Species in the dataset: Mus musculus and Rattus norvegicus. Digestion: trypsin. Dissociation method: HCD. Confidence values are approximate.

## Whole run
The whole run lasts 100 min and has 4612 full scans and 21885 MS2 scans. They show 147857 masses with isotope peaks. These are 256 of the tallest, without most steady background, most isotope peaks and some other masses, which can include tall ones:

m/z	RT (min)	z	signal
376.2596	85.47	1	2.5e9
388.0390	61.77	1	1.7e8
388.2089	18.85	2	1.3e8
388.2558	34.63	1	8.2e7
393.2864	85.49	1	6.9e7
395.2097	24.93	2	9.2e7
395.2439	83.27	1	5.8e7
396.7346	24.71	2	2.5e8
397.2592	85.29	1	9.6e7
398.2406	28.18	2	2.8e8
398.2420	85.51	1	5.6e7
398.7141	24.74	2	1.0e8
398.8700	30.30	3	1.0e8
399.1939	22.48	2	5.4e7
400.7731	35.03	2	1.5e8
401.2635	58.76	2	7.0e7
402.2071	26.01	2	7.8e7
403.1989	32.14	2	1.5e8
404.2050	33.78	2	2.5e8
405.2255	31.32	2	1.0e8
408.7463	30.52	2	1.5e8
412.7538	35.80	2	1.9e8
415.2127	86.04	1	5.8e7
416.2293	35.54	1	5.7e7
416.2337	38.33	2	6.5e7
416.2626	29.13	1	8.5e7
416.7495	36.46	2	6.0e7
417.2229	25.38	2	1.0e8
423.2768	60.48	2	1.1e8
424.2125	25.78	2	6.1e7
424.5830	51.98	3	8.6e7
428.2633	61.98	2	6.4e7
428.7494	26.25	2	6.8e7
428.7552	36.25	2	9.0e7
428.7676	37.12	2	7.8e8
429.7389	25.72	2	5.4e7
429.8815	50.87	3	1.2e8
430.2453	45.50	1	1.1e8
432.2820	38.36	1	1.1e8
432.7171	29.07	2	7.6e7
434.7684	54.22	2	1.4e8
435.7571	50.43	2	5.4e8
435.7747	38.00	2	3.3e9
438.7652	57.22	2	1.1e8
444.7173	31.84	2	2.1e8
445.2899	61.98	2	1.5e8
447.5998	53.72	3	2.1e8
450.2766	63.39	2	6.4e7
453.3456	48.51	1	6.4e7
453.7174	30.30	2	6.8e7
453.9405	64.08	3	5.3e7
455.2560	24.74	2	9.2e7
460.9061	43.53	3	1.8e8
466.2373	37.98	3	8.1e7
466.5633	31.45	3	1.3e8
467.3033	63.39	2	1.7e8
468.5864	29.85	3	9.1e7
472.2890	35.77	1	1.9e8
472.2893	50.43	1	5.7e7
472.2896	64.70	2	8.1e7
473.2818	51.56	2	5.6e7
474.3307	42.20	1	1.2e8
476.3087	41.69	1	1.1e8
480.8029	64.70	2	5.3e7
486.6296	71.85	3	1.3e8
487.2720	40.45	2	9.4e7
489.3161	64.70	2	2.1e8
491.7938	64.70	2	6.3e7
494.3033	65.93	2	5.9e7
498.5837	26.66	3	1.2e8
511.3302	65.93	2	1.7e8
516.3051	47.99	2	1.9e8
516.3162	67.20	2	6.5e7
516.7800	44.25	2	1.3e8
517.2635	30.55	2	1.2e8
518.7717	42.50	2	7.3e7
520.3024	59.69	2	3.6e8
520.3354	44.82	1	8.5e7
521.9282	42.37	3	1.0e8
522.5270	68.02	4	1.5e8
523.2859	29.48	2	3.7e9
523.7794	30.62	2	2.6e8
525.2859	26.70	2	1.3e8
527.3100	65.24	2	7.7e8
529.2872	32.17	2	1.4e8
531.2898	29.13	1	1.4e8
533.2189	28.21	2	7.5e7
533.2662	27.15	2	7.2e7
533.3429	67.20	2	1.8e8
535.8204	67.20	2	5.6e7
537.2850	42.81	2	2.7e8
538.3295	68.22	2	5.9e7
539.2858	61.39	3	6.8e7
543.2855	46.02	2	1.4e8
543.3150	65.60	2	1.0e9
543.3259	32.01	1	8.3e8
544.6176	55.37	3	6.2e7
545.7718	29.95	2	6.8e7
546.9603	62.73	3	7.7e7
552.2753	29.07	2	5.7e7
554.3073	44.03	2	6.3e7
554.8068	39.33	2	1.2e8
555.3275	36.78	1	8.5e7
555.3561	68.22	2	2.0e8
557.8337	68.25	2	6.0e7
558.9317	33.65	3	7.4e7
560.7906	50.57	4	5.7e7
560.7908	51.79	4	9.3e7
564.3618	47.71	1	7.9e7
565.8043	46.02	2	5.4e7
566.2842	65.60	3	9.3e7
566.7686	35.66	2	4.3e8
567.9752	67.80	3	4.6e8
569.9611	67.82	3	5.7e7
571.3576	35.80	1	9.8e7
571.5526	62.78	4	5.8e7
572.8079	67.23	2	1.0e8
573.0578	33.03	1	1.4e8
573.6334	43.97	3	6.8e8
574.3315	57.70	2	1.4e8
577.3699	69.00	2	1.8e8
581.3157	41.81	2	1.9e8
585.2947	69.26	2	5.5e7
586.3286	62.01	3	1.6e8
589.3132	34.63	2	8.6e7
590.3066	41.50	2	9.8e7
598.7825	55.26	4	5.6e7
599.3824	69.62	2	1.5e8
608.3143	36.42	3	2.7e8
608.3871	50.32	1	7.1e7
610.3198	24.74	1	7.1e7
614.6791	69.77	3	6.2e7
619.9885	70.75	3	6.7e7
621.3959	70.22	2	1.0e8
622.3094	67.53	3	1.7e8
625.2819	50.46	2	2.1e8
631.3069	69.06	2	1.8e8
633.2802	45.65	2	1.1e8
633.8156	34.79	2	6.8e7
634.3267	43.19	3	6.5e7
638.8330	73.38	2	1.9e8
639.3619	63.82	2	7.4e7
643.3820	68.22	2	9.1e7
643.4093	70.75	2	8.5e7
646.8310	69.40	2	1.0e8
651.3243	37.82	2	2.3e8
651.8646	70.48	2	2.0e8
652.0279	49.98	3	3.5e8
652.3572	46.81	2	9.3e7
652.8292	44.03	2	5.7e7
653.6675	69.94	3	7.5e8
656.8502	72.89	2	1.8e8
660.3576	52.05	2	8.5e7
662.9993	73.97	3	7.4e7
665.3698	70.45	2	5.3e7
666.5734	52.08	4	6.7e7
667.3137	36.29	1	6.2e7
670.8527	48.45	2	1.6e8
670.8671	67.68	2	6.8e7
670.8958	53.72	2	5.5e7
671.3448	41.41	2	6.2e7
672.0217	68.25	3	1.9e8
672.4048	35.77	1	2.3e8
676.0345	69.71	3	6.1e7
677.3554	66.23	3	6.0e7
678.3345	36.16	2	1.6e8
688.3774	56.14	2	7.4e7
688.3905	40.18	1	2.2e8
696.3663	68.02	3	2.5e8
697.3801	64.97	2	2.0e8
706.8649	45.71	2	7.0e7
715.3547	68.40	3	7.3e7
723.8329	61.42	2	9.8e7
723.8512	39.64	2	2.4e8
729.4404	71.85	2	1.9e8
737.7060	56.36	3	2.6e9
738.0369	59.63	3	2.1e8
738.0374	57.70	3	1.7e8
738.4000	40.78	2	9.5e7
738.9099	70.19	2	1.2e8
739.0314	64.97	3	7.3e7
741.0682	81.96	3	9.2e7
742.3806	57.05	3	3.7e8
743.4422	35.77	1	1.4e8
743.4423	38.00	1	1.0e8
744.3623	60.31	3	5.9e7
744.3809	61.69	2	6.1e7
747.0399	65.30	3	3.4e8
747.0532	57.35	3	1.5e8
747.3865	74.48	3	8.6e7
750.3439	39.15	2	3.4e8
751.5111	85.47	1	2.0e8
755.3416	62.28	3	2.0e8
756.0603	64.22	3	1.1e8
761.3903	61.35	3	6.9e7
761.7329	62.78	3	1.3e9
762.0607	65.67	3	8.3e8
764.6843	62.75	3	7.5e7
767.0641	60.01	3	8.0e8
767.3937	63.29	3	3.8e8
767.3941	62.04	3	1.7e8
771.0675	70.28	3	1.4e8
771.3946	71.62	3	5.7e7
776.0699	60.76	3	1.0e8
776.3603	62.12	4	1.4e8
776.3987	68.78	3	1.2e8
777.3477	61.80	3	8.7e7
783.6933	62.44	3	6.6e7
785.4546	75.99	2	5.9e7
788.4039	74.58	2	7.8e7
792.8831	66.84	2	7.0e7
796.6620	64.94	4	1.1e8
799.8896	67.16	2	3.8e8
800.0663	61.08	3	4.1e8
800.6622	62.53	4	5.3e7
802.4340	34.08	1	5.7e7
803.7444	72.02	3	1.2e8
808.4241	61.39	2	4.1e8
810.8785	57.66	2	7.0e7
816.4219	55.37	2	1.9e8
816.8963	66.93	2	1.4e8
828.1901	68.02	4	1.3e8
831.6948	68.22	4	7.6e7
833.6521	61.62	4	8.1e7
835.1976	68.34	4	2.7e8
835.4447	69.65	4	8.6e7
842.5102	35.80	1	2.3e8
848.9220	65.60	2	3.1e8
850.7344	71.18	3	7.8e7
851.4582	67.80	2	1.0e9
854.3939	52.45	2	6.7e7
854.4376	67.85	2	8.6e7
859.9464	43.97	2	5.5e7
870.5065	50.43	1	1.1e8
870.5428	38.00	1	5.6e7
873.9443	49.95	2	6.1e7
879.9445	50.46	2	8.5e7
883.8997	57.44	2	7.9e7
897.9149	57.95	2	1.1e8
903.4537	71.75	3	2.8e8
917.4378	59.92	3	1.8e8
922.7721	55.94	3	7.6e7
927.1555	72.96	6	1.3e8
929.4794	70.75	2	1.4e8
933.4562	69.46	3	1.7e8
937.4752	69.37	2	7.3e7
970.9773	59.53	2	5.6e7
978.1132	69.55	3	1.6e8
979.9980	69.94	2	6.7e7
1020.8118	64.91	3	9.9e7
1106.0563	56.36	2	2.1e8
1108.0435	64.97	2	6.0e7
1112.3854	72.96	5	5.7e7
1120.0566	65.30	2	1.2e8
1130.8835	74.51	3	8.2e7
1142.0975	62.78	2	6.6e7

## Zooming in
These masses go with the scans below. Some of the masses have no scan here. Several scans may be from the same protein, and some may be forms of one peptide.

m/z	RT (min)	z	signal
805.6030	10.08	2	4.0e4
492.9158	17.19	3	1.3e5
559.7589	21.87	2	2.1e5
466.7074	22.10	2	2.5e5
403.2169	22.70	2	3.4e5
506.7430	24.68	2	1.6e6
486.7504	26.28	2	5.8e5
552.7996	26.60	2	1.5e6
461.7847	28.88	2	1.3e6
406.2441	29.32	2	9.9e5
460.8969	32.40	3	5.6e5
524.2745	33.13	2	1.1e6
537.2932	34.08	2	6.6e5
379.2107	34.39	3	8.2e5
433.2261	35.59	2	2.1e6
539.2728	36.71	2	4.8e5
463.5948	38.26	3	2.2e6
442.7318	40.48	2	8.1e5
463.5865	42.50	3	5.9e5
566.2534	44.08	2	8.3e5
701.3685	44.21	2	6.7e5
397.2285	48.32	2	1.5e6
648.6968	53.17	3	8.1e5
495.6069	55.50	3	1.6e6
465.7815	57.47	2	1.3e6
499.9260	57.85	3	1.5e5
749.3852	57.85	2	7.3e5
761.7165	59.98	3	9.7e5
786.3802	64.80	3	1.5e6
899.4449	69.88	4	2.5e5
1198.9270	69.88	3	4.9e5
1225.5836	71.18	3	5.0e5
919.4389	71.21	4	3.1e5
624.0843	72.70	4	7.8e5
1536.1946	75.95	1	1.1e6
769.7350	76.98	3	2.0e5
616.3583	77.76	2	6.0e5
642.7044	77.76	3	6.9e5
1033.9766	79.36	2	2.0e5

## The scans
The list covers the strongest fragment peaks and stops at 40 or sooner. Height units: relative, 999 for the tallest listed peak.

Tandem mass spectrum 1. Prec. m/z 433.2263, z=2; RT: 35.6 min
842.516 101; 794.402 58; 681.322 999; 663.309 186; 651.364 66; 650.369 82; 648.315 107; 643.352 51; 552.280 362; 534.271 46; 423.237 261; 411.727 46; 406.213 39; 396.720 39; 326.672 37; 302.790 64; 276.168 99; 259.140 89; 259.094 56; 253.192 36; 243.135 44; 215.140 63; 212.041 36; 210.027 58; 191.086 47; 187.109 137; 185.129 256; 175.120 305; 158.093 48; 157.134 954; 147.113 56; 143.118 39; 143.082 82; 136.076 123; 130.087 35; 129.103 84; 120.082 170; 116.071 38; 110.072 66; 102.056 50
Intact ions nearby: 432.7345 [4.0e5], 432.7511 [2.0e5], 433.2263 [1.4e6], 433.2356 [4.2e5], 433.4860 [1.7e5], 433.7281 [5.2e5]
Top candidate: ALEEFTR
Estimated confidence: 0.99
Peaks accounted for:
Imm-E: 102.056
Imm-F: 120.082
a2: 157.134
y1-NH3: 158.093
y1: 175.120
b2: 185.129
LE-CO internal: 215.140
LE internal: 243.135
EE internal: 259.094
y2-NH3: 259.140
y2: 276.168
y3-NH3: 406.213
y3: 423.237
y4-H2O: 534.271
y4: 552.280
y5-H2O: 663.309
y5: 681.322
y6: 794.402

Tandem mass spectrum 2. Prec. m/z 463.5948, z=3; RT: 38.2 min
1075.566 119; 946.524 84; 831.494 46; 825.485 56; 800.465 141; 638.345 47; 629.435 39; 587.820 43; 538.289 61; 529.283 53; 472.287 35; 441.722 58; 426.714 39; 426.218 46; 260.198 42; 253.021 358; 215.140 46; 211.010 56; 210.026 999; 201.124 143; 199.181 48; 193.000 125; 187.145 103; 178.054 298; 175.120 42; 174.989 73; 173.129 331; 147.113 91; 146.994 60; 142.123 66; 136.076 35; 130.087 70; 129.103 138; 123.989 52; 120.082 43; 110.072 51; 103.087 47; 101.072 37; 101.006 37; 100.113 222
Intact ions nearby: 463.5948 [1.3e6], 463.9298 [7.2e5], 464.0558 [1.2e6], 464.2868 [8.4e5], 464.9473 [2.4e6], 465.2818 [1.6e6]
Top candidate: ITVEDSDKQLLK
Estimated confidence: 0.99
Peaks accounted for:
Imm-Q: 101.072
y1-H2O: 129.103
y1-NH3: 130.087
y1: 147.113
y3^2: 187.145
b2: 215.140
y2: 260.198
y9-H2O^2: 529.283
y9^2: 538.289
y10^2: 587.820
y5: 629.435
y11^2: 638.345
y7: 831.494
y8: 946.524
y9: 1075.566

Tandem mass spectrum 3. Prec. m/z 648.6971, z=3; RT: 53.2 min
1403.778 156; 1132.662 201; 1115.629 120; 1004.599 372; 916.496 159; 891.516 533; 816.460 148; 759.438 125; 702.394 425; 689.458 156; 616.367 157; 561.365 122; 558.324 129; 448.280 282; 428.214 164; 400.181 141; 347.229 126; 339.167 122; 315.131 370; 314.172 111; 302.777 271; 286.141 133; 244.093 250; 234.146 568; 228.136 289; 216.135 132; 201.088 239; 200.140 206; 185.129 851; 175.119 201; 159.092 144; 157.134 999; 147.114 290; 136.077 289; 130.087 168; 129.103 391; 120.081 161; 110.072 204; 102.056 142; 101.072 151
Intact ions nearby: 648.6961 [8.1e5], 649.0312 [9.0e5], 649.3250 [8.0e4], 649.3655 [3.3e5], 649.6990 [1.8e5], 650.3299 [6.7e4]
Top candidate: IAENLGDVQISDKITISK
Estimated confidence: 0.99
Peaks accounted for:
Imm-Q: 101.072
Imm-E: 102.056
y1-H2O: 129.103
y1-NH3: 130.087
y1: 147.114
a2: 157.134
b2: 185.129
NL-CO internal: 200.140
AE internal: 201.088
y2-H2O: 216.135
NL internal: 228.136
y2: 234.146
EN internal: 244.093
LGD internal: 286.141
b3: 314.172
AEN internal: 315.131
y3: 347.229
NLGD internal: 400.181
b4: 428.214
y4: 448.280
y10-NH3^2: 558.324
y5: 561.365
y11^2: 616.367
y6: 689.458
y13^2: 702.394
y8: 891.516
y9: 1004.599
y10-NH3: 1115.629
y10: 1132.662
y13: 1403.778

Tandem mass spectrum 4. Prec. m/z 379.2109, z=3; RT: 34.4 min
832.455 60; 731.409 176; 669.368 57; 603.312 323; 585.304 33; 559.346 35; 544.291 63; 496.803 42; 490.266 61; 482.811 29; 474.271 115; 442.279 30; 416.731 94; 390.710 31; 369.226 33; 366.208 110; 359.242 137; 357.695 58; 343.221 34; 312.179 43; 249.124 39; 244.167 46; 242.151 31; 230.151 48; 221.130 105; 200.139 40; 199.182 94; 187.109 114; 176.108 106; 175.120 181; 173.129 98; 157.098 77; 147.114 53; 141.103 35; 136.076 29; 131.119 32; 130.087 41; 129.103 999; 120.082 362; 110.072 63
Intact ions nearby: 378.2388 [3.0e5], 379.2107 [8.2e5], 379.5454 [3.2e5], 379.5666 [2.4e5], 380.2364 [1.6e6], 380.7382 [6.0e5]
Top candidate: GVFTKEDALR
Estimated confidence: 0.99
Peaks accounted for:
Imm-F: 120.082
a2: 129.103
b2: 157.098
y1: 175.120
FT-CO internal: 221.130
TK internal: 230.151
FT internal: 249.124
y6-NH3^2: 357.695
y3: 359.242
y6^2: 366.208
y7^2: 416.731
y4: 474.271
y8^2: 490.266
y5-H2O: 585.304
y5: 603.312
y6: 731.409
y7: 832.455

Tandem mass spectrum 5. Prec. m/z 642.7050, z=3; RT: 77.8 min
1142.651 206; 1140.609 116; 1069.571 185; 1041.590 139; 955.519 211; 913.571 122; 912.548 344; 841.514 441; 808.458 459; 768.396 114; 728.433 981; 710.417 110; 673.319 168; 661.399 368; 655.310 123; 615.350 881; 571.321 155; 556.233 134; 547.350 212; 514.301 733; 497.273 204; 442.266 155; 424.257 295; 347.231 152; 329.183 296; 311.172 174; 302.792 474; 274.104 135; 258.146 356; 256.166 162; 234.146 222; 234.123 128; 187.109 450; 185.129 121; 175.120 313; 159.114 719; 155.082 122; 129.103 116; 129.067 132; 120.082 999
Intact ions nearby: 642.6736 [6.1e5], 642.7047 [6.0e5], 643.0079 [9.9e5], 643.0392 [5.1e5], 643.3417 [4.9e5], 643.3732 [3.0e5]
Top candidate: SVAALLAGTTEAILTPLER
Estimated confidence: 0.99
Peaks accounted for:
AG internal: 129.067
a2: 159.114
y1: 175.120
AL internal: 185.129
b2: 187.109
AAL internal: 256.166
b3: 258.146
b4-H2O: 311.172
b4: 329.183
b5-H2O: 424.257
b5: 442.266
y4-NH3: 497.273
y4: 514.301
y5: 615.350
y6-H2O: 710.417
y6: 728.433
y7: 841.514
y8: 912.548
y9: 1041.590
y10: 1142.651

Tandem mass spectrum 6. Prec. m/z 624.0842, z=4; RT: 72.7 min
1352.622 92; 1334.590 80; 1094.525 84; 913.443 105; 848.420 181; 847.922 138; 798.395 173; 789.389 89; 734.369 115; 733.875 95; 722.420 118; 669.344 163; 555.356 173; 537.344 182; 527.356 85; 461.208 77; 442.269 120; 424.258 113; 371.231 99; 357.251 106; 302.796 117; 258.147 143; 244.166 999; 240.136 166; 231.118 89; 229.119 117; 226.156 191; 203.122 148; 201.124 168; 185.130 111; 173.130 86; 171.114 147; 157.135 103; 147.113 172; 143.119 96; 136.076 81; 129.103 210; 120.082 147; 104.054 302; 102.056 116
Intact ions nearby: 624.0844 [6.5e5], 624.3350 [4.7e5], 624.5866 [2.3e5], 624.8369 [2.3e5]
Top candidate: LGSLIALMVEEGEDWKHVEIPK
Estimated confidence: 0.98
Peaks accounted for:
Imm-E: 102.056
Imm-M: 104.054
y1-H2O: 129.103
a2: 143.119
y1: 147.113
IA-CO internal: 157.135
b2: 171.114
SL-CO internal: 173.130
IA internal: 185.130
SL internal: 201.124
MV-CO internal: 203.122
y2-H2O: 226.156
VE internal: 229.119
MV internal: 231.118
b3-H2O: 240.136
y2: 244.166
b3: 258.147
y3: 357.251
b4: 371.231
a6: 527.356
b6-H2O: 537.344
b6: 555.356
y11^2: 669.344
y6: 722.420
y12^2: 733.875
y13-H2O^2: 789.389
y13^2: 798.395
y14^2: 847.922
y14^2 iso1: 848.420
y15^2: 913.443

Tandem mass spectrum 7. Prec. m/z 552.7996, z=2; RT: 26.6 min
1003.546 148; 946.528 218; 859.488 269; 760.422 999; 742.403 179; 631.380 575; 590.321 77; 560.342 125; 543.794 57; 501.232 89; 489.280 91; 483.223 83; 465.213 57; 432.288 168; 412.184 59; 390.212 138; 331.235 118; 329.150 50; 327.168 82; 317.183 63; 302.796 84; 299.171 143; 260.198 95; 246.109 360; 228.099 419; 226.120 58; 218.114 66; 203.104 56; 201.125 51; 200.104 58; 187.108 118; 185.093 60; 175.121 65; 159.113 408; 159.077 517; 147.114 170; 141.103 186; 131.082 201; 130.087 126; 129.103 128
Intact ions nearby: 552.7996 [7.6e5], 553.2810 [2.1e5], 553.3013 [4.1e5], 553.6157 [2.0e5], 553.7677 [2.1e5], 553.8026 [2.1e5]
Top candidate: TGSVEAQTALK
Estimated confidence: 0.99
Peaks accounted for:
y1-H2O: 129.103
y1-NH3: 130.087
a2: 131.082
y1: 147.114
b2: 159.077
SV-CO internal: 159.113
SV internal: 187.108
AQ internal: 200.104
a3: 218.114
b3-H2O: 228.099
b3: 246.109
y2: 260.198
b4-H2O: 327.168
y3: 331.235
y4: 432.288
precursor-H2O^2: 543.794
y5: 560.342
y6: 631.380
y7: 760.422
y8: 859.488
y9: 946.528
y10: 1003.546

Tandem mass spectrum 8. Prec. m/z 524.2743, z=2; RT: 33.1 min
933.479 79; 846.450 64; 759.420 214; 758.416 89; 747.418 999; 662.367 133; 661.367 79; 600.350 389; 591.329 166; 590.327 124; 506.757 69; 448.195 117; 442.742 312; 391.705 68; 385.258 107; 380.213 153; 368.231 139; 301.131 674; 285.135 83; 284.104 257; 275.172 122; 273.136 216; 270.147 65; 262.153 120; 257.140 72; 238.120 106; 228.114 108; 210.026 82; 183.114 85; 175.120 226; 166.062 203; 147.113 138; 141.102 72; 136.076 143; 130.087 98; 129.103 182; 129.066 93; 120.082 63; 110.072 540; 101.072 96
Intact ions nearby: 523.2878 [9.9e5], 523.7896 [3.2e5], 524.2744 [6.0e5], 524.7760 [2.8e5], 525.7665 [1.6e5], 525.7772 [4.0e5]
Top candidate: YHFSQPIR
Estimated confidence: 0.99
Peaks accounted for:
Imm-Q: 101.072
Imm-H: 110.072
Imm-F: 120.082
Imm-Y: 136.076
y1: 175.120
HF-CO internal: 257.140
a2: 273.136
HF internal: 285.135
b2: 301.131
y3-NH3: 368.231
y3: 385.258
y7^2: 442.742
b3: 448.195
y5: 600.350
y6: 747.418

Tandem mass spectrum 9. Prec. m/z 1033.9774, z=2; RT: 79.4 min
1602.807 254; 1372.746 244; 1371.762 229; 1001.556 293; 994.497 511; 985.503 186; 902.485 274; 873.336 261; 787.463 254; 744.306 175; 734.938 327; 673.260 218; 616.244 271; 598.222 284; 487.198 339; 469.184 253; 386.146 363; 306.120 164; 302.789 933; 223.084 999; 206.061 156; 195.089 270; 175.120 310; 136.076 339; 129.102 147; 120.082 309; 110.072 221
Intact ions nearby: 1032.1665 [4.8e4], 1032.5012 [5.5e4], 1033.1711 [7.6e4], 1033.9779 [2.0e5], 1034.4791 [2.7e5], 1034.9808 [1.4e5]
Top candidate: unassigned

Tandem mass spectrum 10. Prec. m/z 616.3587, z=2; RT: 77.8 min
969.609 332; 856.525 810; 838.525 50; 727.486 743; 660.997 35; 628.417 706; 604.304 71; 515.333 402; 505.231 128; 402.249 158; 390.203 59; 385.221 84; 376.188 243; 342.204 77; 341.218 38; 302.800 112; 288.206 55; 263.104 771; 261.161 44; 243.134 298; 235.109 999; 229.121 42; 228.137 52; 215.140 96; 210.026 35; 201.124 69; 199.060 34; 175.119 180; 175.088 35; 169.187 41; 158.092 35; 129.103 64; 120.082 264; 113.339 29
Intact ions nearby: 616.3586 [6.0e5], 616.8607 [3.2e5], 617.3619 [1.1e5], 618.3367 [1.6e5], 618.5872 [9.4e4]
Top candidate: DFLEVLINLR
Estimated confidence: 0.99
Peaks accounted for:
Imm-F: 120.082
y1-NH3: 158.092
y1: 175.119
EV-CO internal: 201.124
LE-CO internal: 215.140
IN internal: 228.137
EV internal: 229.121
a2: 235.109
LE internal: 243.134
FL internal: 261.161
b2: 263.104
y2: 288.206
LIN internal: 341.218
LEV internal: 342.204
b3: 376.188
y3-NH3: 385.221
FLE internal: 390.203
y3: 402.249
b4: 505.231
y4: 515.333
b5: 604.304
y5: 628.417
y6: 727.486
y7-H2O: 838.525
y7: 856.525
y8: 969.609

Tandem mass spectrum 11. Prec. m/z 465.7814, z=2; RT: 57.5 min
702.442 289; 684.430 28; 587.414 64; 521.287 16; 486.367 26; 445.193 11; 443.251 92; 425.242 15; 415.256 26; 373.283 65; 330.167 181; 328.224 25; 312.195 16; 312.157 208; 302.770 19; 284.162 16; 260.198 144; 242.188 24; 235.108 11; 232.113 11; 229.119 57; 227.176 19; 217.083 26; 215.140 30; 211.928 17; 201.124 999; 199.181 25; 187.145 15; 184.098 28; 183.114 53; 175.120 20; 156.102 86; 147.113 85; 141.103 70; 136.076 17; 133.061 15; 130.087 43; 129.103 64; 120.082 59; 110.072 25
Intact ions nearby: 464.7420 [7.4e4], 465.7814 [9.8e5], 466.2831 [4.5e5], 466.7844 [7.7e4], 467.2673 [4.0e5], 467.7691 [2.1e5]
Top candidate: DIDTLILK
Estimated confidence: 0.99
Peaks accounted for:
y1-H2O: 129.103
y1-NH3: 130.087
y1: 147.113
TL-CO internal: 187.145
LI-CO internal: 199.181
a2: 201.124
TL internal: 215.140
DT internal: 217.083
LI internal: 227.176
b2: 229.119
y2-H2O: 242.188
y2: 260.198
IDT-H2O internal: 312.157
TLI internal: 328.224
IDT internal: 330.167
y3: 373.283
IDTL internal: 443.251
b4: 445.193
y4: 486.367
y5: 587.414
y6-H2O: 684.430
y6: 702.442

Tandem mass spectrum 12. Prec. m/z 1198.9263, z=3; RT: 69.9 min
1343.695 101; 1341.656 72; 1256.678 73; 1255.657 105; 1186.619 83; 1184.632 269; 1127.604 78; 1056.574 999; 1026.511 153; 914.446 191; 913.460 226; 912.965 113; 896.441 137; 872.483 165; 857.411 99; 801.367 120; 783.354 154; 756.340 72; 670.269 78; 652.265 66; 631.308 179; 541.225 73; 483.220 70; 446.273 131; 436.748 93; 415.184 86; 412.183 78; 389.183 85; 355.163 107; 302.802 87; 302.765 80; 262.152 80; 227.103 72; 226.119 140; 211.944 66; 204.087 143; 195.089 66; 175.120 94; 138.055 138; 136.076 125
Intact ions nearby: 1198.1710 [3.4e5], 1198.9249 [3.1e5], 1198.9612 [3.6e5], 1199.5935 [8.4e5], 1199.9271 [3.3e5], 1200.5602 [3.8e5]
Top candidate: EGSLGDELLPLGYAEPEPQEGASAGAPSPTLDLASR
Estimated confidence: 0.90
Peaks accounted for:
Imm-Y: 136.076
y1: 175.120
PQ internal: 226.119
EP internal: 227.103
y2: 262.152
EPQ internal: 355.163
PQEG internal: 412.183
LGDE internal: 415.184
y8^2: 436.748
y4: 446.273
PQEGA internal: 483.220
b6-H2O: 541.225
PLGYAE internal: 631.308
b7-H2O: 670.269
b8-H2O: 783.354
b8: 801.367
y8: 872.483
b9-H2O: 896.441
y19^2: 912.965
y19^2 iso1: 913.460
b9: 914.446
y10: 1056.574
y11: 1127.604
y12: 1184.632
y13: 1255.657

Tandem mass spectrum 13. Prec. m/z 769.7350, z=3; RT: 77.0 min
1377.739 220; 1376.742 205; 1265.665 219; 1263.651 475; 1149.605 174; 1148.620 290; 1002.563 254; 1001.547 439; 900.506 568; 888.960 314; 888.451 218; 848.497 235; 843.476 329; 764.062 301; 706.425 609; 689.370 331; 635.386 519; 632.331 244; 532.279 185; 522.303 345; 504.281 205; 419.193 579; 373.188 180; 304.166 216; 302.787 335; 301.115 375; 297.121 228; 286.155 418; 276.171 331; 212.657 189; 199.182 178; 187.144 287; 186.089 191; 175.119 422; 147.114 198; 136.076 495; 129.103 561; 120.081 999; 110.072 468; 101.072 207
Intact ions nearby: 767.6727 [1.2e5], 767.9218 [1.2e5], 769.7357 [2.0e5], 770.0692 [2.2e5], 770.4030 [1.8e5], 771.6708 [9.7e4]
Top candidate: (fo)-KFDLGQDVIDFTGHALALYR
Estimated confidence: 0.75
Not ruled out: K(fo)FDLGQDVIDFTGHALALYR, probability 0.10; another sequence or form, probability 0.15
The peaks do not settle the modification site.
Peaks accounted for (best match):
Imm-Q: 101.072
Imm-H: 110.072
Imm-F: 120.081
a1: 129.103
Imm-Y: 136.076
y1: 175.119
GQ internal: 186.089
a2: 276.171
b2-H2O: 286.155
GQD internal: 301.115
b2: 304.166
b3: 419.193
a4: 504.281
y4: 522.303
b4: 532.279
y11^2: 632.331
y5: 635.386
y6: 706.425
precursor-NH3^3: 764.062
y7: 843.476
y16^2: 888.451
y16^2 iso1: 888.960
y8: 900.506
y9: 1001.547
y10: 1148.620
y11: 1263.651
y12: 1376.742
y12 iso1: 1377.739

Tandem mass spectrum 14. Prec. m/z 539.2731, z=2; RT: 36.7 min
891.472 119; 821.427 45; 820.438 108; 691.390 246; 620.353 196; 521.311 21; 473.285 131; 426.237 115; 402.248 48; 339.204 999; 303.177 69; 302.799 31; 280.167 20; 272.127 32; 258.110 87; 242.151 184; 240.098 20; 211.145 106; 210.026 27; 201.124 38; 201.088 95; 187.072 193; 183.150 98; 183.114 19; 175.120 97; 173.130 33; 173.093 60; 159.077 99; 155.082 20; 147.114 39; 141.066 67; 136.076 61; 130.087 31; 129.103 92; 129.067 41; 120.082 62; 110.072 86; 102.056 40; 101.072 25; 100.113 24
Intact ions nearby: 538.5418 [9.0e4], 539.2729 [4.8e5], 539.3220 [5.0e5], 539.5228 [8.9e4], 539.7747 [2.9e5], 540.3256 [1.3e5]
Top candidate: GEAEAFAVGAR
Estimated confidence: 0.99
Peaks accounted for:
Imm-E: 102.056
Imm-F: 120.082
a2: 159.077
y1: 175.120
b2: 187.072
b3-H2O: 240.098
b3: 258.110
AEA internal: 272.127
y3: 303.177
y4: 402.248
y5: 473.285
y6: 620.353
y7: 691.390
y8: 820.438
y9: 891.472

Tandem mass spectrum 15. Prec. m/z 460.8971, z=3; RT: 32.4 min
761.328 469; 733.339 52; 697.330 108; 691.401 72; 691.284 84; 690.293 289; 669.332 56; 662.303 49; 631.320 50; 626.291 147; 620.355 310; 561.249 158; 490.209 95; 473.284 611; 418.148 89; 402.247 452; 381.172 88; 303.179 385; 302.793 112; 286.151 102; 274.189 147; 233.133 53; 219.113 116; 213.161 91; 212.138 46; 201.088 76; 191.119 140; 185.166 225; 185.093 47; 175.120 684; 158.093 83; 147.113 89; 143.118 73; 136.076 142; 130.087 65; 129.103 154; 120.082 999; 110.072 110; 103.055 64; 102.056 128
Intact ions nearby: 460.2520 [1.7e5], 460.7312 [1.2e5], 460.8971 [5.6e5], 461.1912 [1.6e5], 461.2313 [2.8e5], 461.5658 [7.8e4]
Compared with scan 14, the neutral mass is about 303.14 Da heavier. Shared peaks include that scan's y1, y3, y4, y5, y6 and y7. Shifted by that mass: scan 14's b2 to 490.209 (b4 here), b3 to 561.249 (b5 here).
Top candidate: M(ox)RGEAEAFAVGAR
Estimated confidence: 0.99
Peaks accounted for:
Imm-E: 102.056
Imm-F: 120.082
y1-NH3: 158.093
y1: 175.120
AF-CO internal: 191.119
EA internal: 201.088
AF internal: 219.113
y3-NH3: 286.151
y3: 303.179
b7^2: 381.172
y4: 402.247
y5: 473.284
b4: 490.209
b5: 561.249
y6: 620.355
b6-CH4SO: 626.291
b6: 690.293
y7: 691.401
b7-CH4SO: 697.330
a7: 733.339
b7: 761.328

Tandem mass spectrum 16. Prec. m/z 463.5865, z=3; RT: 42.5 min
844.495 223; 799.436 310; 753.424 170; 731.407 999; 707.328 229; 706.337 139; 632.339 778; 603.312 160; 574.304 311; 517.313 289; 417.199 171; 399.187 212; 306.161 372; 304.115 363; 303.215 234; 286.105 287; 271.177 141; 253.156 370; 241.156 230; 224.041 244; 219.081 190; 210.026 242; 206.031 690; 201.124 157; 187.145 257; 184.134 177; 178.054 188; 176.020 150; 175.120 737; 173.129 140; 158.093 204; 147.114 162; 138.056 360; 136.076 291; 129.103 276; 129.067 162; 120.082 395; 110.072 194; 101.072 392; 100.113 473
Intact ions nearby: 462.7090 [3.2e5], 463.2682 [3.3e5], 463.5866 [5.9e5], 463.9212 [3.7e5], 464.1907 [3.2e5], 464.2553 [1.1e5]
Top candidate: GAISDTIVDVDRK
Estimated confidence: 0.99
Peaks accounted for:
a2: 101.072
b2: 129.067
y1-H2O: 129.103
y1: 147.114
SDT-H2O internal: 286.105
y2: 303.215
SDT internal: 304.115
ISDT internal: 417.199
y4: 517.313
y10^2: 574.304
y5: 632.339
y6: 731.407
y7: 844.495

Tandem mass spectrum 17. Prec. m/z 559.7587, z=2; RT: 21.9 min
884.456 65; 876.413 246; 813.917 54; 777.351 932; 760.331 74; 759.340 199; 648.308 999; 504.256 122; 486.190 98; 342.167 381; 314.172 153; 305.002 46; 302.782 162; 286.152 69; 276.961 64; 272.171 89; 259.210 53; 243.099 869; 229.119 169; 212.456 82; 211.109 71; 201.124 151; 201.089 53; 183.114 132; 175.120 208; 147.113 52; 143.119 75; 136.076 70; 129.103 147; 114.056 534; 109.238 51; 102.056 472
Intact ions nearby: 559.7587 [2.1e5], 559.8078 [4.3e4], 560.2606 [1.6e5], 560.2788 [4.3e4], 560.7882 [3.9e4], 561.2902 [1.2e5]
Top candidate: (ac)-AEVESGSNQR
Estimated confidence: 0.99
Peaks accounted for:
Imm-E: 102.056
b1: 114.056
y1: 175.120
EV-CO internal: 201.124
EV-H2O internal: 211.109
EV internal: 229.119
b2: 243.099
y2-NH3: 286.152
a3: 314.172
b3: 342.167
y4: 504.256
y6: 648.308
y7-H2O: 759.340
y7-NH3: 760.331
y7: 777.351
y8: 876.413

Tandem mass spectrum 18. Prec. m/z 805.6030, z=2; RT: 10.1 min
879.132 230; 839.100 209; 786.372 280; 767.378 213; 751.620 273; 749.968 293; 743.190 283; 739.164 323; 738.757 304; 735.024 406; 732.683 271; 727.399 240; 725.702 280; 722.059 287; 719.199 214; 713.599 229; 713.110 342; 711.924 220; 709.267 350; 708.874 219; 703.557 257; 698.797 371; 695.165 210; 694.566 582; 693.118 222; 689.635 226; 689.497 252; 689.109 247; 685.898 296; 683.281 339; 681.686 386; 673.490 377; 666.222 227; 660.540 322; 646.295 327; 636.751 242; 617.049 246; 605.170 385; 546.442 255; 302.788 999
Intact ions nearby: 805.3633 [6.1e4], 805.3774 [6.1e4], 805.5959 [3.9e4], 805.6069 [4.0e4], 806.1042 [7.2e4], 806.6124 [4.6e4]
Top candidate: unassigned

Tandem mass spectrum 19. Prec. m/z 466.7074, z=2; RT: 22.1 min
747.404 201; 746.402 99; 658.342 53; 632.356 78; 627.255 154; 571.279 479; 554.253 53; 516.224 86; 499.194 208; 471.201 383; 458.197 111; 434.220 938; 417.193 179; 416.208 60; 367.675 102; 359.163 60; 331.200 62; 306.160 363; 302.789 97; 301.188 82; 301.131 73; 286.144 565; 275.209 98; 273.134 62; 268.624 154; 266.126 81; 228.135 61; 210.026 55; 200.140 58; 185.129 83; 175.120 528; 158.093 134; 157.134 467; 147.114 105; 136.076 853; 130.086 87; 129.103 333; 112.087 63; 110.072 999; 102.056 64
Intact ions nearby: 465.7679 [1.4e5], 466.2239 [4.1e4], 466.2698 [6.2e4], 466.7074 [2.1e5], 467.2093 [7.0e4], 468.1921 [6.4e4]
Top candidate: (pyro)-QSYHQMR
Estimated confidence: 0.99
Peaks accounted for:
Imm-H: 110.072
Imm-R-NH3: 112.087
Imm-Y: 136.076
y1-NH3: 158.093
y1: 175.120
HQ internal: 266.126
YH-CO internal: 273.134
y4^2: 286.144
YH internal: 301.131
y2: 306.160
y5-NH3^2: 359.163
y5^2: 367.675
y3-H2O: 416.208
y3-NH3: 417.193
y3: 434.220
precursor-NH3^2: 458.197
a4: 471.201
b4: 499.194
SYHQ internal: 516.224
y4-NH3: 554.253
y4: 571.279
b5: 627.255

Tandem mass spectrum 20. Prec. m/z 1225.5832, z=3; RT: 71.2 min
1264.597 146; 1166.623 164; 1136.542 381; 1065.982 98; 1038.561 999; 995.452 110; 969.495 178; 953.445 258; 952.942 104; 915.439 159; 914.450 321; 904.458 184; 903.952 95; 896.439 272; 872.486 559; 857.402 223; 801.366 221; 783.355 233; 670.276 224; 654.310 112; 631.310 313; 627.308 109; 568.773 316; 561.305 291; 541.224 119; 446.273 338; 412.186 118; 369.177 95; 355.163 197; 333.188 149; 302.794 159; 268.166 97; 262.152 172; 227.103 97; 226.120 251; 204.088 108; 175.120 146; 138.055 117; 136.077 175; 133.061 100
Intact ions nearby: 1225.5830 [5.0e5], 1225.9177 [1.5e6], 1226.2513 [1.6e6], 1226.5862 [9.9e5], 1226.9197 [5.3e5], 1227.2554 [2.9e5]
Relative to scan 12, the neutral mass is about 79.97 Da heavier. Recurring here: that scan's b8, b9, y1, y2, y4 and y8. Shifted by that mass, divided by the ion's charge: that scan's y10 to 1136.542, y12 to 1264.597, y19^2 to 952.942.
Top candidate: EGSLGDELLPLGYAEPEPQEGASAGAPS(ph)PTLDLASR
Estimated confidence: 0.90
Peaks accounted for:
Imm-Y: 136.077
y1: 175.120
PQ internal: 226.120
EP internal: 227.103
y2: 262.152
PLG internal: 268.166
y3: 333.188
EPQ internal: 355.163
b4-H2O: 369.177
PQEG internal: 412.186
y4: 446.273
b6-H2O: 541.224
y5: 561.305
y10^2: 568.773
PLGYAE internal: 631.310
b7-H2O: 670.276
b8-H2O: 783.355
b8: 801.366
y8: 872.486
b9-H2O: 896.439
y19-H3PO4^2: 903.952
y19-H3PO4^2 iso1: 904.458
b9: 914.450
y19^2: 952.942
y10-H3PO4: 1038.561
y21^2: 1065.982
y10: 1136.542
y12-H3PO4: 1166.623
y12: 1264.597

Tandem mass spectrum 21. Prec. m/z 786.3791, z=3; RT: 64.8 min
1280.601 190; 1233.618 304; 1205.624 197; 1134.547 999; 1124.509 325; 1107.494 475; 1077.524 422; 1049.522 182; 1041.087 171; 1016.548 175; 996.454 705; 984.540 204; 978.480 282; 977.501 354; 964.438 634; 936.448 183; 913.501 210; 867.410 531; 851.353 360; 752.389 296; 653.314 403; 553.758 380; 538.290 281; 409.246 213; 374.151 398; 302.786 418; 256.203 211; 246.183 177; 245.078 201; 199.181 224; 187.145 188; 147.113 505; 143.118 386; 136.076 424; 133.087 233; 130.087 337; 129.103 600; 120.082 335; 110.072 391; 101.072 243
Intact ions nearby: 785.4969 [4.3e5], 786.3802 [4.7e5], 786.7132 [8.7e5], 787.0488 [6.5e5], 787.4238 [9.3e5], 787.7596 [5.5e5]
Top candidate: ADYDRETLLGVQEDVDEYVK
Estimated confidence: 0.99
Peaks accounted for:
Imm-Q: 101.072
y1-H2O: 129.103
y1-NH3: 130.087
Imm-Y: 136.076
y1: 147.113
ED internal: 245.078
y2: 246.183
y3: 409.246
y4: 538.290
y9-H2O^2: 553.758
y5: 653.314
y6: 752.389
b7: 851.353
y7: 867.410
a8: 936.448
b8: 964.438
y8: 996.454
a9: 1049.522
b9: 1077.524
y9-NH3: 1107.494
y9: 1124.509
b10: 1134.547
a11: 1205.624
b11: 1233.618
y11: 1280.601

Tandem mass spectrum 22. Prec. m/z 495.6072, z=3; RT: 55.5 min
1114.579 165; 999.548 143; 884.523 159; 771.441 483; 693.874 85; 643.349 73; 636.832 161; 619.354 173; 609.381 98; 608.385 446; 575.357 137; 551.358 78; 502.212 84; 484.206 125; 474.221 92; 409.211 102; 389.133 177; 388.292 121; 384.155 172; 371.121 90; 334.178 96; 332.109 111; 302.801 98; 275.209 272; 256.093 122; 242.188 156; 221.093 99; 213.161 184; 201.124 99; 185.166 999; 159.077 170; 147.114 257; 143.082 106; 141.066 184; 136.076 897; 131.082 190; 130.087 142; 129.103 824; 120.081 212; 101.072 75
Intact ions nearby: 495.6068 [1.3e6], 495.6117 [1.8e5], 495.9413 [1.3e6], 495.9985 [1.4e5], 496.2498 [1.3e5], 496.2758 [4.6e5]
Top candidate: VLGTDDLYGYLKK
Estimated confidence: 0.99
Peaks accounted for:
y1-H2O: 129.103
y1-NH3: 130.087
GT-CO internal: 131.082
Imm-Y: 136.076
GT-H2O internal: 141.066
y1: 147.114
GT internal: 159.077
a2: 185.166
b2: 213.161
YG internal: 221.093
a3: 242.188
y2: 275.209
TDD internal: 332.109
LYG internal: 334.178
YGY internal: 384.155
y3: 388.292
GTDD internal: 389.133
y4: 551.358
y5: 608.385
y11^2: 636.832
y6: 771.441
y7: 884.523
y8: 999.548
y9: 1114.579

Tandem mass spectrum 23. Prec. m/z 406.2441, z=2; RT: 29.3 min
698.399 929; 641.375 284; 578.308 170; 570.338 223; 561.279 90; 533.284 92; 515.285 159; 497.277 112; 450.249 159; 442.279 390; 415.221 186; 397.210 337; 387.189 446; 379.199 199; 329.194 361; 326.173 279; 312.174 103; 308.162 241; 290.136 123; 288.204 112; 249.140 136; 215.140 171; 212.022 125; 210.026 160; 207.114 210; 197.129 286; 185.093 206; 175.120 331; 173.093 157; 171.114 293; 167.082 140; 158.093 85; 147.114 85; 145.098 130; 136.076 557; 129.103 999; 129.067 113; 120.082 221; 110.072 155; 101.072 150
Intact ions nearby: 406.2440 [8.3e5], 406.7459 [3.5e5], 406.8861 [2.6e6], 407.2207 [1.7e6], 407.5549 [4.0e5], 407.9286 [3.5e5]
Top candidate: LGAQLGPR
Estimated confidence: 0.99
Peaks accounted for:
Imm-Q: 101.072
y1-NH3: 158.093
b2: 171.114
y1: 175.120
y3: 329.194
y4: 442.279
y5: 570.338
y6: 641.375
y7: 698.399

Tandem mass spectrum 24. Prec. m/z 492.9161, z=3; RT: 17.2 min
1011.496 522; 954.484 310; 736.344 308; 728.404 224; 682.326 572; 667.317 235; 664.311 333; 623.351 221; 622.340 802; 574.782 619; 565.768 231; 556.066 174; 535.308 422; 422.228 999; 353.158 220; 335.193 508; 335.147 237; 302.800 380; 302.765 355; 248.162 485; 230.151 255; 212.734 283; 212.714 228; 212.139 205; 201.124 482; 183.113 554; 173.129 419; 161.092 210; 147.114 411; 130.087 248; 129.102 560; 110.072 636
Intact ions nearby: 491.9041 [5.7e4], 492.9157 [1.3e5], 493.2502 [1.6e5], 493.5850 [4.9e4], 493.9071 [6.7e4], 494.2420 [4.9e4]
Top candidate: ISQHGGSSTSLSSTK
Estimated confidence: 0.99
Peaks accounted for:
Imm-H: 110.072
y1-H2O: 129.102
y1-NH3: 130.087
y1: 147.114
a2: 173.129
b2-H2O: 183.113
b2: 201.124
y2-H2O: 230.151
y2: 248.162
SQH-H2O internal: 335.147
y3: 335.193
SQH internal: 353.158
y4: 422.228
y5: 535.308
y12-H2O^2: 565.768
y12^2: 574.782
y6: 622.340
b7: 667.317
y14^2: 682.326
b8-H2O: 736.344
y10: 954.484
y11: 1011.496

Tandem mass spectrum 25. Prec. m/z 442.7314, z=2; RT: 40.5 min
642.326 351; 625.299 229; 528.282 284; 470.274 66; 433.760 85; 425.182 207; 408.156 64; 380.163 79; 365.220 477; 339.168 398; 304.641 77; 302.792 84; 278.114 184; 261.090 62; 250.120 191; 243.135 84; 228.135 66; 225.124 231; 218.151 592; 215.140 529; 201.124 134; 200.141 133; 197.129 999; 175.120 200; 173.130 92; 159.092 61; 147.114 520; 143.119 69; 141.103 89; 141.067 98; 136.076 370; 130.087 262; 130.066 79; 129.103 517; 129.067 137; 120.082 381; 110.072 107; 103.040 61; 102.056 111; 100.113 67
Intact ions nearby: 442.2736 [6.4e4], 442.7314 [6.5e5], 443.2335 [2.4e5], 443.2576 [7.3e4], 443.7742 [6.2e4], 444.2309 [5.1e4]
Top candidate: ELNYFAK
Estimated confidence: 0.95
Peaks accounted for:
a1: 102.056
Imm-F: 120.082
y1-H2O: 129.103
y1-NH3: 130.087
Imm-Y: 136.076
y1: 147.114
y2-H2O: 200.141
y2-NH3: 201.124
a2: 215.140
y2: 218.151
b2-H2O: 225.124
LN internal: 228.135
b2: 243.135
NY-CO internal: 250.120
NY internal: 278.114
b3-H2O: 339.168
y3: 365.220
NYF internal: 425.182
y4: 528.282
y5-NH3: 625.299
y5: 642.326

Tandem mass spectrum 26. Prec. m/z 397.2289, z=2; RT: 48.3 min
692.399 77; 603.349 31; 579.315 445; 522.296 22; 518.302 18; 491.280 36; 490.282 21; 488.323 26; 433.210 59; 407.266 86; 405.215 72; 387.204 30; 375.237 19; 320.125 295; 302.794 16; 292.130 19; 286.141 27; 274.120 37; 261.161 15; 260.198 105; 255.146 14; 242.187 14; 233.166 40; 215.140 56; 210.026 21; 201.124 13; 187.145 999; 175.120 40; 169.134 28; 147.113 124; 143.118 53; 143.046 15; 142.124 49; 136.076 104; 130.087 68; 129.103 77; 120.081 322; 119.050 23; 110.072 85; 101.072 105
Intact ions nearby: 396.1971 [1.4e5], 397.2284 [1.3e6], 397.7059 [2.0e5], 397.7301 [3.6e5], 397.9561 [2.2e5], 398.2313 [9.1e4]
Top candidate: TLGDFIK
Estimated confidence: 0.95
Peaks accounted for:
Imm-F: 120.081
y1-H2O: 129.103
y1-NH3: 130.087
y1: 147.113
a2: 187.145
b2: 215.140
FI-CO internal: 233.166
y2-H2O: 242.187
y2: 260.198
FI internal: 261.161
LGD internal: 286.141
GDF internal: 320.125
y3: 407.266
LGDF internal: 433.210
y4: 522.296
y5: 579.315
y6: 692.399

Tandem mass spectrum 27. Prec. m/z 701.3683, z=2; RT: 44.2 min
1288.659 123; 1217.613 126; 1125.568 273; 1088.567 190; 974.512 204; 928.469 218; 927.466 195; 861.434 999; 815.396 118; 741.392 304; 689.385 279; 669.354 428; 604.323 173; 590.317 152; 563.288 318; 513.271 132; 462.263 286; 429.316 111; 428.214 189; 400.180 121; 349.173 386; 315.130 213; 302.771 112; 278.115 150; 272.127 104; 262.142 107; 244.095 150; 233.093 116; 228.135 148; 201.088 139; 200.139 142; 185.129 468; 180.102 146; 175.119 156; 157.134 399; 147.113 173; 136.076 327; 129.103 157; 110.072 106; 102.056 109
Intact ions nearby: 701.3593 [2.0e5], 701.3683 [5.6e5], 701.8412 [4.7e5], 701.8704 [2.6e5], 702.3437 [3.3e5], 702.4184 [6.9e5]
Against scan 3, this peptide measures about 542.35 Da lighter. The peaks in common include scan 3's b2, b4 and y1. Moved by the same mass: that scan's y8 to 349.173 (y3 here), y9 to 462.263 (y4 here), y10 to 590.317 (y5 here), y13 to 861.434 (y8 here).
Top candidate: IAENLGDVQISDK
Estimated confidence: 0.99
Peaks accounted for:
Imm-E: 102.056
y1-H2O: 129.103
y1: 147.113
a2: 157.134
b2: 185.129
NL-CO internal: 200.139
AE internal: 201.088
NL internal: 228.135
EN internal: 244.095
y2: 262.142
GDV internal: 272.127
AEN internal: 315.130
y3: 349.173
b4: 428.214
y4: 462.263
y5: 590.317
y6: 689.385
y8: 861.434
y9: 974.512
y10: 1088.567
y11: 1217.613
y12: 1288.659

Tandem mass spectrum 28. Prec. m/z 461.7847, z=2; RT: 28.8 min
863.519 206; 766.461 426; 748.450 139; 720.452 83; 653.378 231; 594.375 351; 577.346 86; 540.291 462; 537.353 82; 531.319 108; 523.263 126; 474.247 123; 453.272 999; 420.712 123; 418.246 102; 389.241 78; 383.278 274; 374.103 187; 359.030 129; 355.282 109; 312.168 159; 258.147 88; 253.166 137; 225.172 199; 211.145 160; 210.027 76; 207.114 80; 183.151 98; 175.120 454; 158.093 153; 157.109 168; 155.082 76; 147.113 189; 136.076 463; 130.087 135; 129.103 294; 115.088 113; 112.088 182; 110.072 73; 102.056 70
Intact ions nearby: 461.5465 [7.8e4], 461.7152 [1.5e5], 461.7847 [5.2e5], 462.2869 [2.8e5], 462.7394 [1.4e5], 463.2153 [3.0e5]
Top candidate: RLLPGGPGR
Estimated confidence: 0.99
Peaks accounted for:
Imm-R-NH3: 112.088
PG internal: 155.082
y1-H2O: 157.109
y1-NH3: 158.093
y1: 175.120
LP-CO internal: 183.151
LP internal: 211.145
b2-NH3: 253.166
y3-NH3: 312.168
a3: 355.282
b3: 383.278
precursor-NH3^2: 453.272
y6-NH3: 523.263
b5: 537.353
y6: 540.291
b6-NH3: 577.346
b6: 594.375
y7: 653.378
a8: 720.452
b8: 748.450
y8: 766.461

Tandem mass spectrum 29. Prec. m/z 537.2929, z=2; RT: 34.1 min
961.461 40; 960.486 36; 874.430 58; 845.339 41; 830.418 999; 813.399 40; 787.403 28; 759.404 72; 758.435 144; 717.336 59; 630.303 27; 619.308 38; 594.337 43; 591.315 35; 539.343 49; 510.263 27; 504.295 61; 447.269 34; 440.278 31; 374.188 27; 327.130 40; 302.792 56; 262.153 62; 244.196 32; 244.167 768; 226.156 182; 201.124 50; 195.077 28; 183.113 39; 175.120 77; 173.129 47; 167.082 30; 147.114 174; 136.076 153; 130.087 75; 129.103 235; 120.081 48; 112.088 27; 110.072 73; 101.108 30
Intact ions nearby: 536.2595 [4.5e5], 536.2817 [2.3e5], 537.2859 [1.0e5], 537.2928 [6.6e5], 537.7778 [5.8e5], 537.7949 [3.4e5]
Top candidate: unknown

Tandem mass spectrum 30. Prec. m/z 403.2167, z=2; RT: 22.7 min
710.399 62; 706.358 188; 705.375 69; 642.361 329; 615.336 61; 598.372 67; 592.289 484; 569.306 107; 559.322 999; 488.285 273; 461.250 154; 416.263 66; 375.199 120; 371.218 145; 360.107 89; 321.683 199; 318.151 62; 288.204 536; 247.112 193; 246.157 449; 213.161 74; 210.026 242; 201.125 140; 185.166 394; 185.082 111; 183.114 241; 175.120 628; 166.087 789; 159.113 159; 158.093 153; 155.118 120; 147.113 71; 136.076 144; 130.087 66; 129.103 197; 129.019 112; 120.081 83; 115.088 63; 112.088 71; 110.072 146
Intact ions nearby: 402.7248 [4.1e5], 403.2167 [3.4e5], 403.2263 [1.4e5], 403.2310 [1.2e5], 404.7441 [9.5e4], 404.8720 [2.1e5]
Top candidate: VM(ox)ALEAR
Estimated confidence: 0.99
Peaks accounted for:
Imm-R-NH3: 112.088
y1-NH3: 158.093
y1: 175.120
b2-CH4SO: 183.114
y2: 246.157
b2: 247.112
b3: 318.151
precursor-CH4SO^2: 371.218
y3: 375.199
y4: 488.285
y5: 559.322
y6-CH4SO: 642.361
y6: 706.358

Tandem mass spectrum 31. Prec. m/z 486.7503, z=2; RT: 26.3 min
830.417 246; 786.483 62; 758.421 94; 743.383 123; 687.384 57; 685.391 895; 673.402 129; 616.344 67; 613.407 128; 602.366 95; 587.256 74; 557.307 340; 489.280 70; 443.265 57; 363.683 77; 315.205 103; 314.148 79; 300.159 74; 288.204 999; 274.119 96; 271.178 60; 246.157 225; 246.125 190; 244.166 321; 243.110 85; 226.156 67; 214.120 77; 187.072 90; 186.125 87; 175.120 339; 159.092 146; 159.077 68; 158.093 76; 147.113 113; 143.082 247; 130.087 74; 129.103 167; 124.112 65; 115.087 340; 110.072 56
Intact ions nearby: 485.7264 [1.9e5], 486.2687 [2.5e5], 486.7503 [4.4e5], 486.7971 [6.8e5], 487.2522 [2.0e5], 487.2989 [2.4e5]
Top candidate: AASWNQAPK
Estimated confidence: 0.99
Peaks accounted for:
a2: 115.087
y1-H2O: 129.103
y1-NH3: 130.087
b2: 143.082
y1: 147.113
Imm-W: 159.092
y2-H2O: 226.156
y2: 244.166
NQA internal: 314.148
y3: 315.205
y6-NH3^2: 363.683
y4: 443.265
y5: 557.307
y6: 743.383
y7: 830.417

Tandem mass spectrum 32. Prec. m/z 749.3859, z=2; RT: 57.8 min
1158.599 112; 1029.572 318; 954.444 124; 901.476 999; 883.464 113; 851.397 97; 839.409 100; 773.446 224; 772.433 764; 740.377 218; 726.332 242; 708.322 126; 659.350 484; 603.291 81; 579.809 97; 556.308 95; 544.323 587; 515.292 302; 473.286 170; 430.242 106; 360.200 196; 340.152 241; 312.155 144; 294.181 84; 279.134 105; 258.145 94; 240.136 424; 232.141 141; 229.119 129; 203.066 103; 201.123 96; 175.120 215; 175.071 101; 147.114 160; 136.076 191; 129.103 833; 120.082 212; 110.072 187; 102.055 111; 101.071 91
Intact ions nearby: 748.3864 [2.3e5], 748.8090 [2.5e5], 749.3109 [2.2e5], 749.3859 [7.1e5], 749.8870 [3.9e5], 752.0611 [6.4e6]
Top candidate: (pyro)-QEVEKELDALQGR
Estimated confidence: 0.99
Peaks accounted for:
Imm-Q: 101.071
Imm-E: 102.055
y1: 175.120
EV-CO internal: 201.123
EV internal: 229.119
y2: 232.141
EK-H2O internal: 240.136
EK internal: 258.145
a3: 312.155
b3: 340.152
y3: 360.200
y4: 473.286
y9^2: 515.292
y5: 544.323
y10^2: 579.809
y6: 659.350
b6-H2O: 708.322
b6: 726.332
precursor-H2O^2: 740.377
y7: 772.433
b7: 839.409
y8-H2O: 883.464
y8: 901.476
b8: 954.444
y9: 1029.572

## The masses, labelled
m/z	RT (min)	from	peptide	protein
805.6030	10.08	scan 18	no label	-
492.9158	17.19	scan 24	ISQHGGSSTSLSSTK	Dclk1
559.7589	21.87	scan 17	(ac)-AEVESGSNQR	Impact
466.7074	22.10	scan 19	(pyro)-QSYHQMR	Ildr2
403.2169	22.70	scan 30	VM(ox)ALEAR	Olfm2
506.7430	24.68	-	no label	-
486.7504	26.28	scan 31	AASWNQAPK	Syt13
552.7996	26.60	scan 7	TGSVEAQTALK	Syt13
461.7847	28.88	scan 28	RLLPGGPGR	Tmem178a
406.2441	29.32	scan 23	LGAQLGPR	Ildr2
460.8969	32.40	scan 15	M(ox)RGEAEAFAVGAR	Flot1
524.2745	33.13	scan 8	YHFSQPIR	Tmem178a
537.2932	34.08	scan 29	no label	-
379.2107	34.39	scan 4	GVFTKEDALR	Pdhx
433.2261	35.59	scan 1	ALEEFTR	Dhrs7b
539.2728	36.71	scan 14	GEAEAFAVGAR	Flot1
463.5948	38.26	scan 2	ITVEDSDKQLLK	Clpb
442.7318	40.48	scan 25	ELNYFAK	Pgk1
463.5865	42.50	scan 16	GAISDTIVDVDRK	Dhrs7b
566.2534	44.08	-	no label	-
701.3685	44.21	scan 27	IAENLGDVQISDK	Clpb
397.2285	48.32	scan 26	TLGDFIK	Olfm2 (or a close relative)
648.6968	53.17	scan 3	IAENLGDVQISDKITISK	Clpb
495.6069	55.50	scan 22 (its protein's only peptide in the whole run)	VLGTDDLYGYLKK	Csnk2a2 (rests on one peptide)
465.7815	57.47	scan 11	DIDTLILK	Tmem178a
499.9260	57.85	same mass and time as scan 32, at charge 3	(pyro)-QEVEKELDALQGR	Nptxr
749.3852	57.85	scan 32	(pyro)-QEVEKELDALQGR	Nptxr
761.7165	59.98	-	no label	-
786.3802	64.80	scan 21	ADYDRETLLGVQEDVDEYVK	Rcn2
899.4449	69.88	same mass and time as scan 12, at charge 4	EGSLGDELLPLGYAEPEPQEGASAGAPSPTLDLASR	Kctd12
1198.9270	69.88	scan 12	EGSLGDELLPLGYAEPEPQEGASAGAPSPTLDLASR	Kctd12
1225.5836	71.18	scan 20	EGSLGDELLPLGYAEPEPQEGASAGAPS(ph)PTLDLASR	Kctd12
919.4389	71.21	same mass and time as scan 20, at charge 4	EGSLGDELLPLGYAEPEPQEGASAGAPS(ph)PTLDLASR	Kctd12
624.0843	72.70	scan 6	LGSLIALMVEEGEDWKHVEIPK	Pdhx
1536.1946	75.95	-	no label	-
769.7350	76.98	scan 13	(fo)-KFDLGQDVIDFTGHALALYR (site uncertain)	Gdi1
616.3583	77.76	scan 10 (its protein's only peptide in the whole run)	DFLEVLINLR	Tbc1d19 (rests on one peptide)
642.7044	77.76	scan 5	SVAALLAGTTEAILTPLER	Slc25a51
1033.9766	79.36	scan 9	no label	-

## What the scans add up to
- Scans 1 and 16: 2 peptides of Dehydrogenase/reductase SDR family member 7B (Dhrs7b, Q5RJY4, Rattus norvegicus). These scans cover residues 88-94 and 149-161 of its 325 residues.
- Scans 2, 3 and 27: 3 peptides of Mitochondrial disaggregase (Clpb, Q9WTT2, Rattus norvegicus). These scans cover residues 491-508 and 621-632 of its 677 residues.
- Scans 4 and 6: 2 peptides of Dihydrolipoamide acetyltransferase component of pyruvate dehydrogenase complex (Pdhx, A0ABK0LDD1, Rattus norvegicus). These scans cover residues 156-177 and 243-252 of its 535 residues.
- Scans 7 and 31: 2 peptides of Synaptotagmin-13 (Syt13, Q9EQT6, Mus musculus). These scans cover residues 153-161 and 203-213 of its 426 residues.
- Scans 8, 11 and 28: 3 peptides of Transmembrane protein 178A (Tmem178a, Q68FV0, Rattus norvegicus). These scans cover residues 76-84, 126-133 and 144-151 of its 297 residues.
- Scans 14 and 15: 2 peptides of Flotillin-1 (Flot1, Q9Z1E1, Rattus norvegicus). These scans cover residues 318-330 of its 428 residues.
- Scans 19 and 23: 2 peptides of Immunoglobulin-like domain-containing receptor 2 (Ildr2, B5TVM2, Mus musculus). These scans cover residues 366-372 and 569-576 of its 661 residues.
- Scans 26 and 30: 2 peptides of Noelin-2 (Olfm2, Q8BM13, Mus musculus). These scans cover residues 173-179 and 241-247 of its 448 residues. 1 of the peptides could also come from a close relative.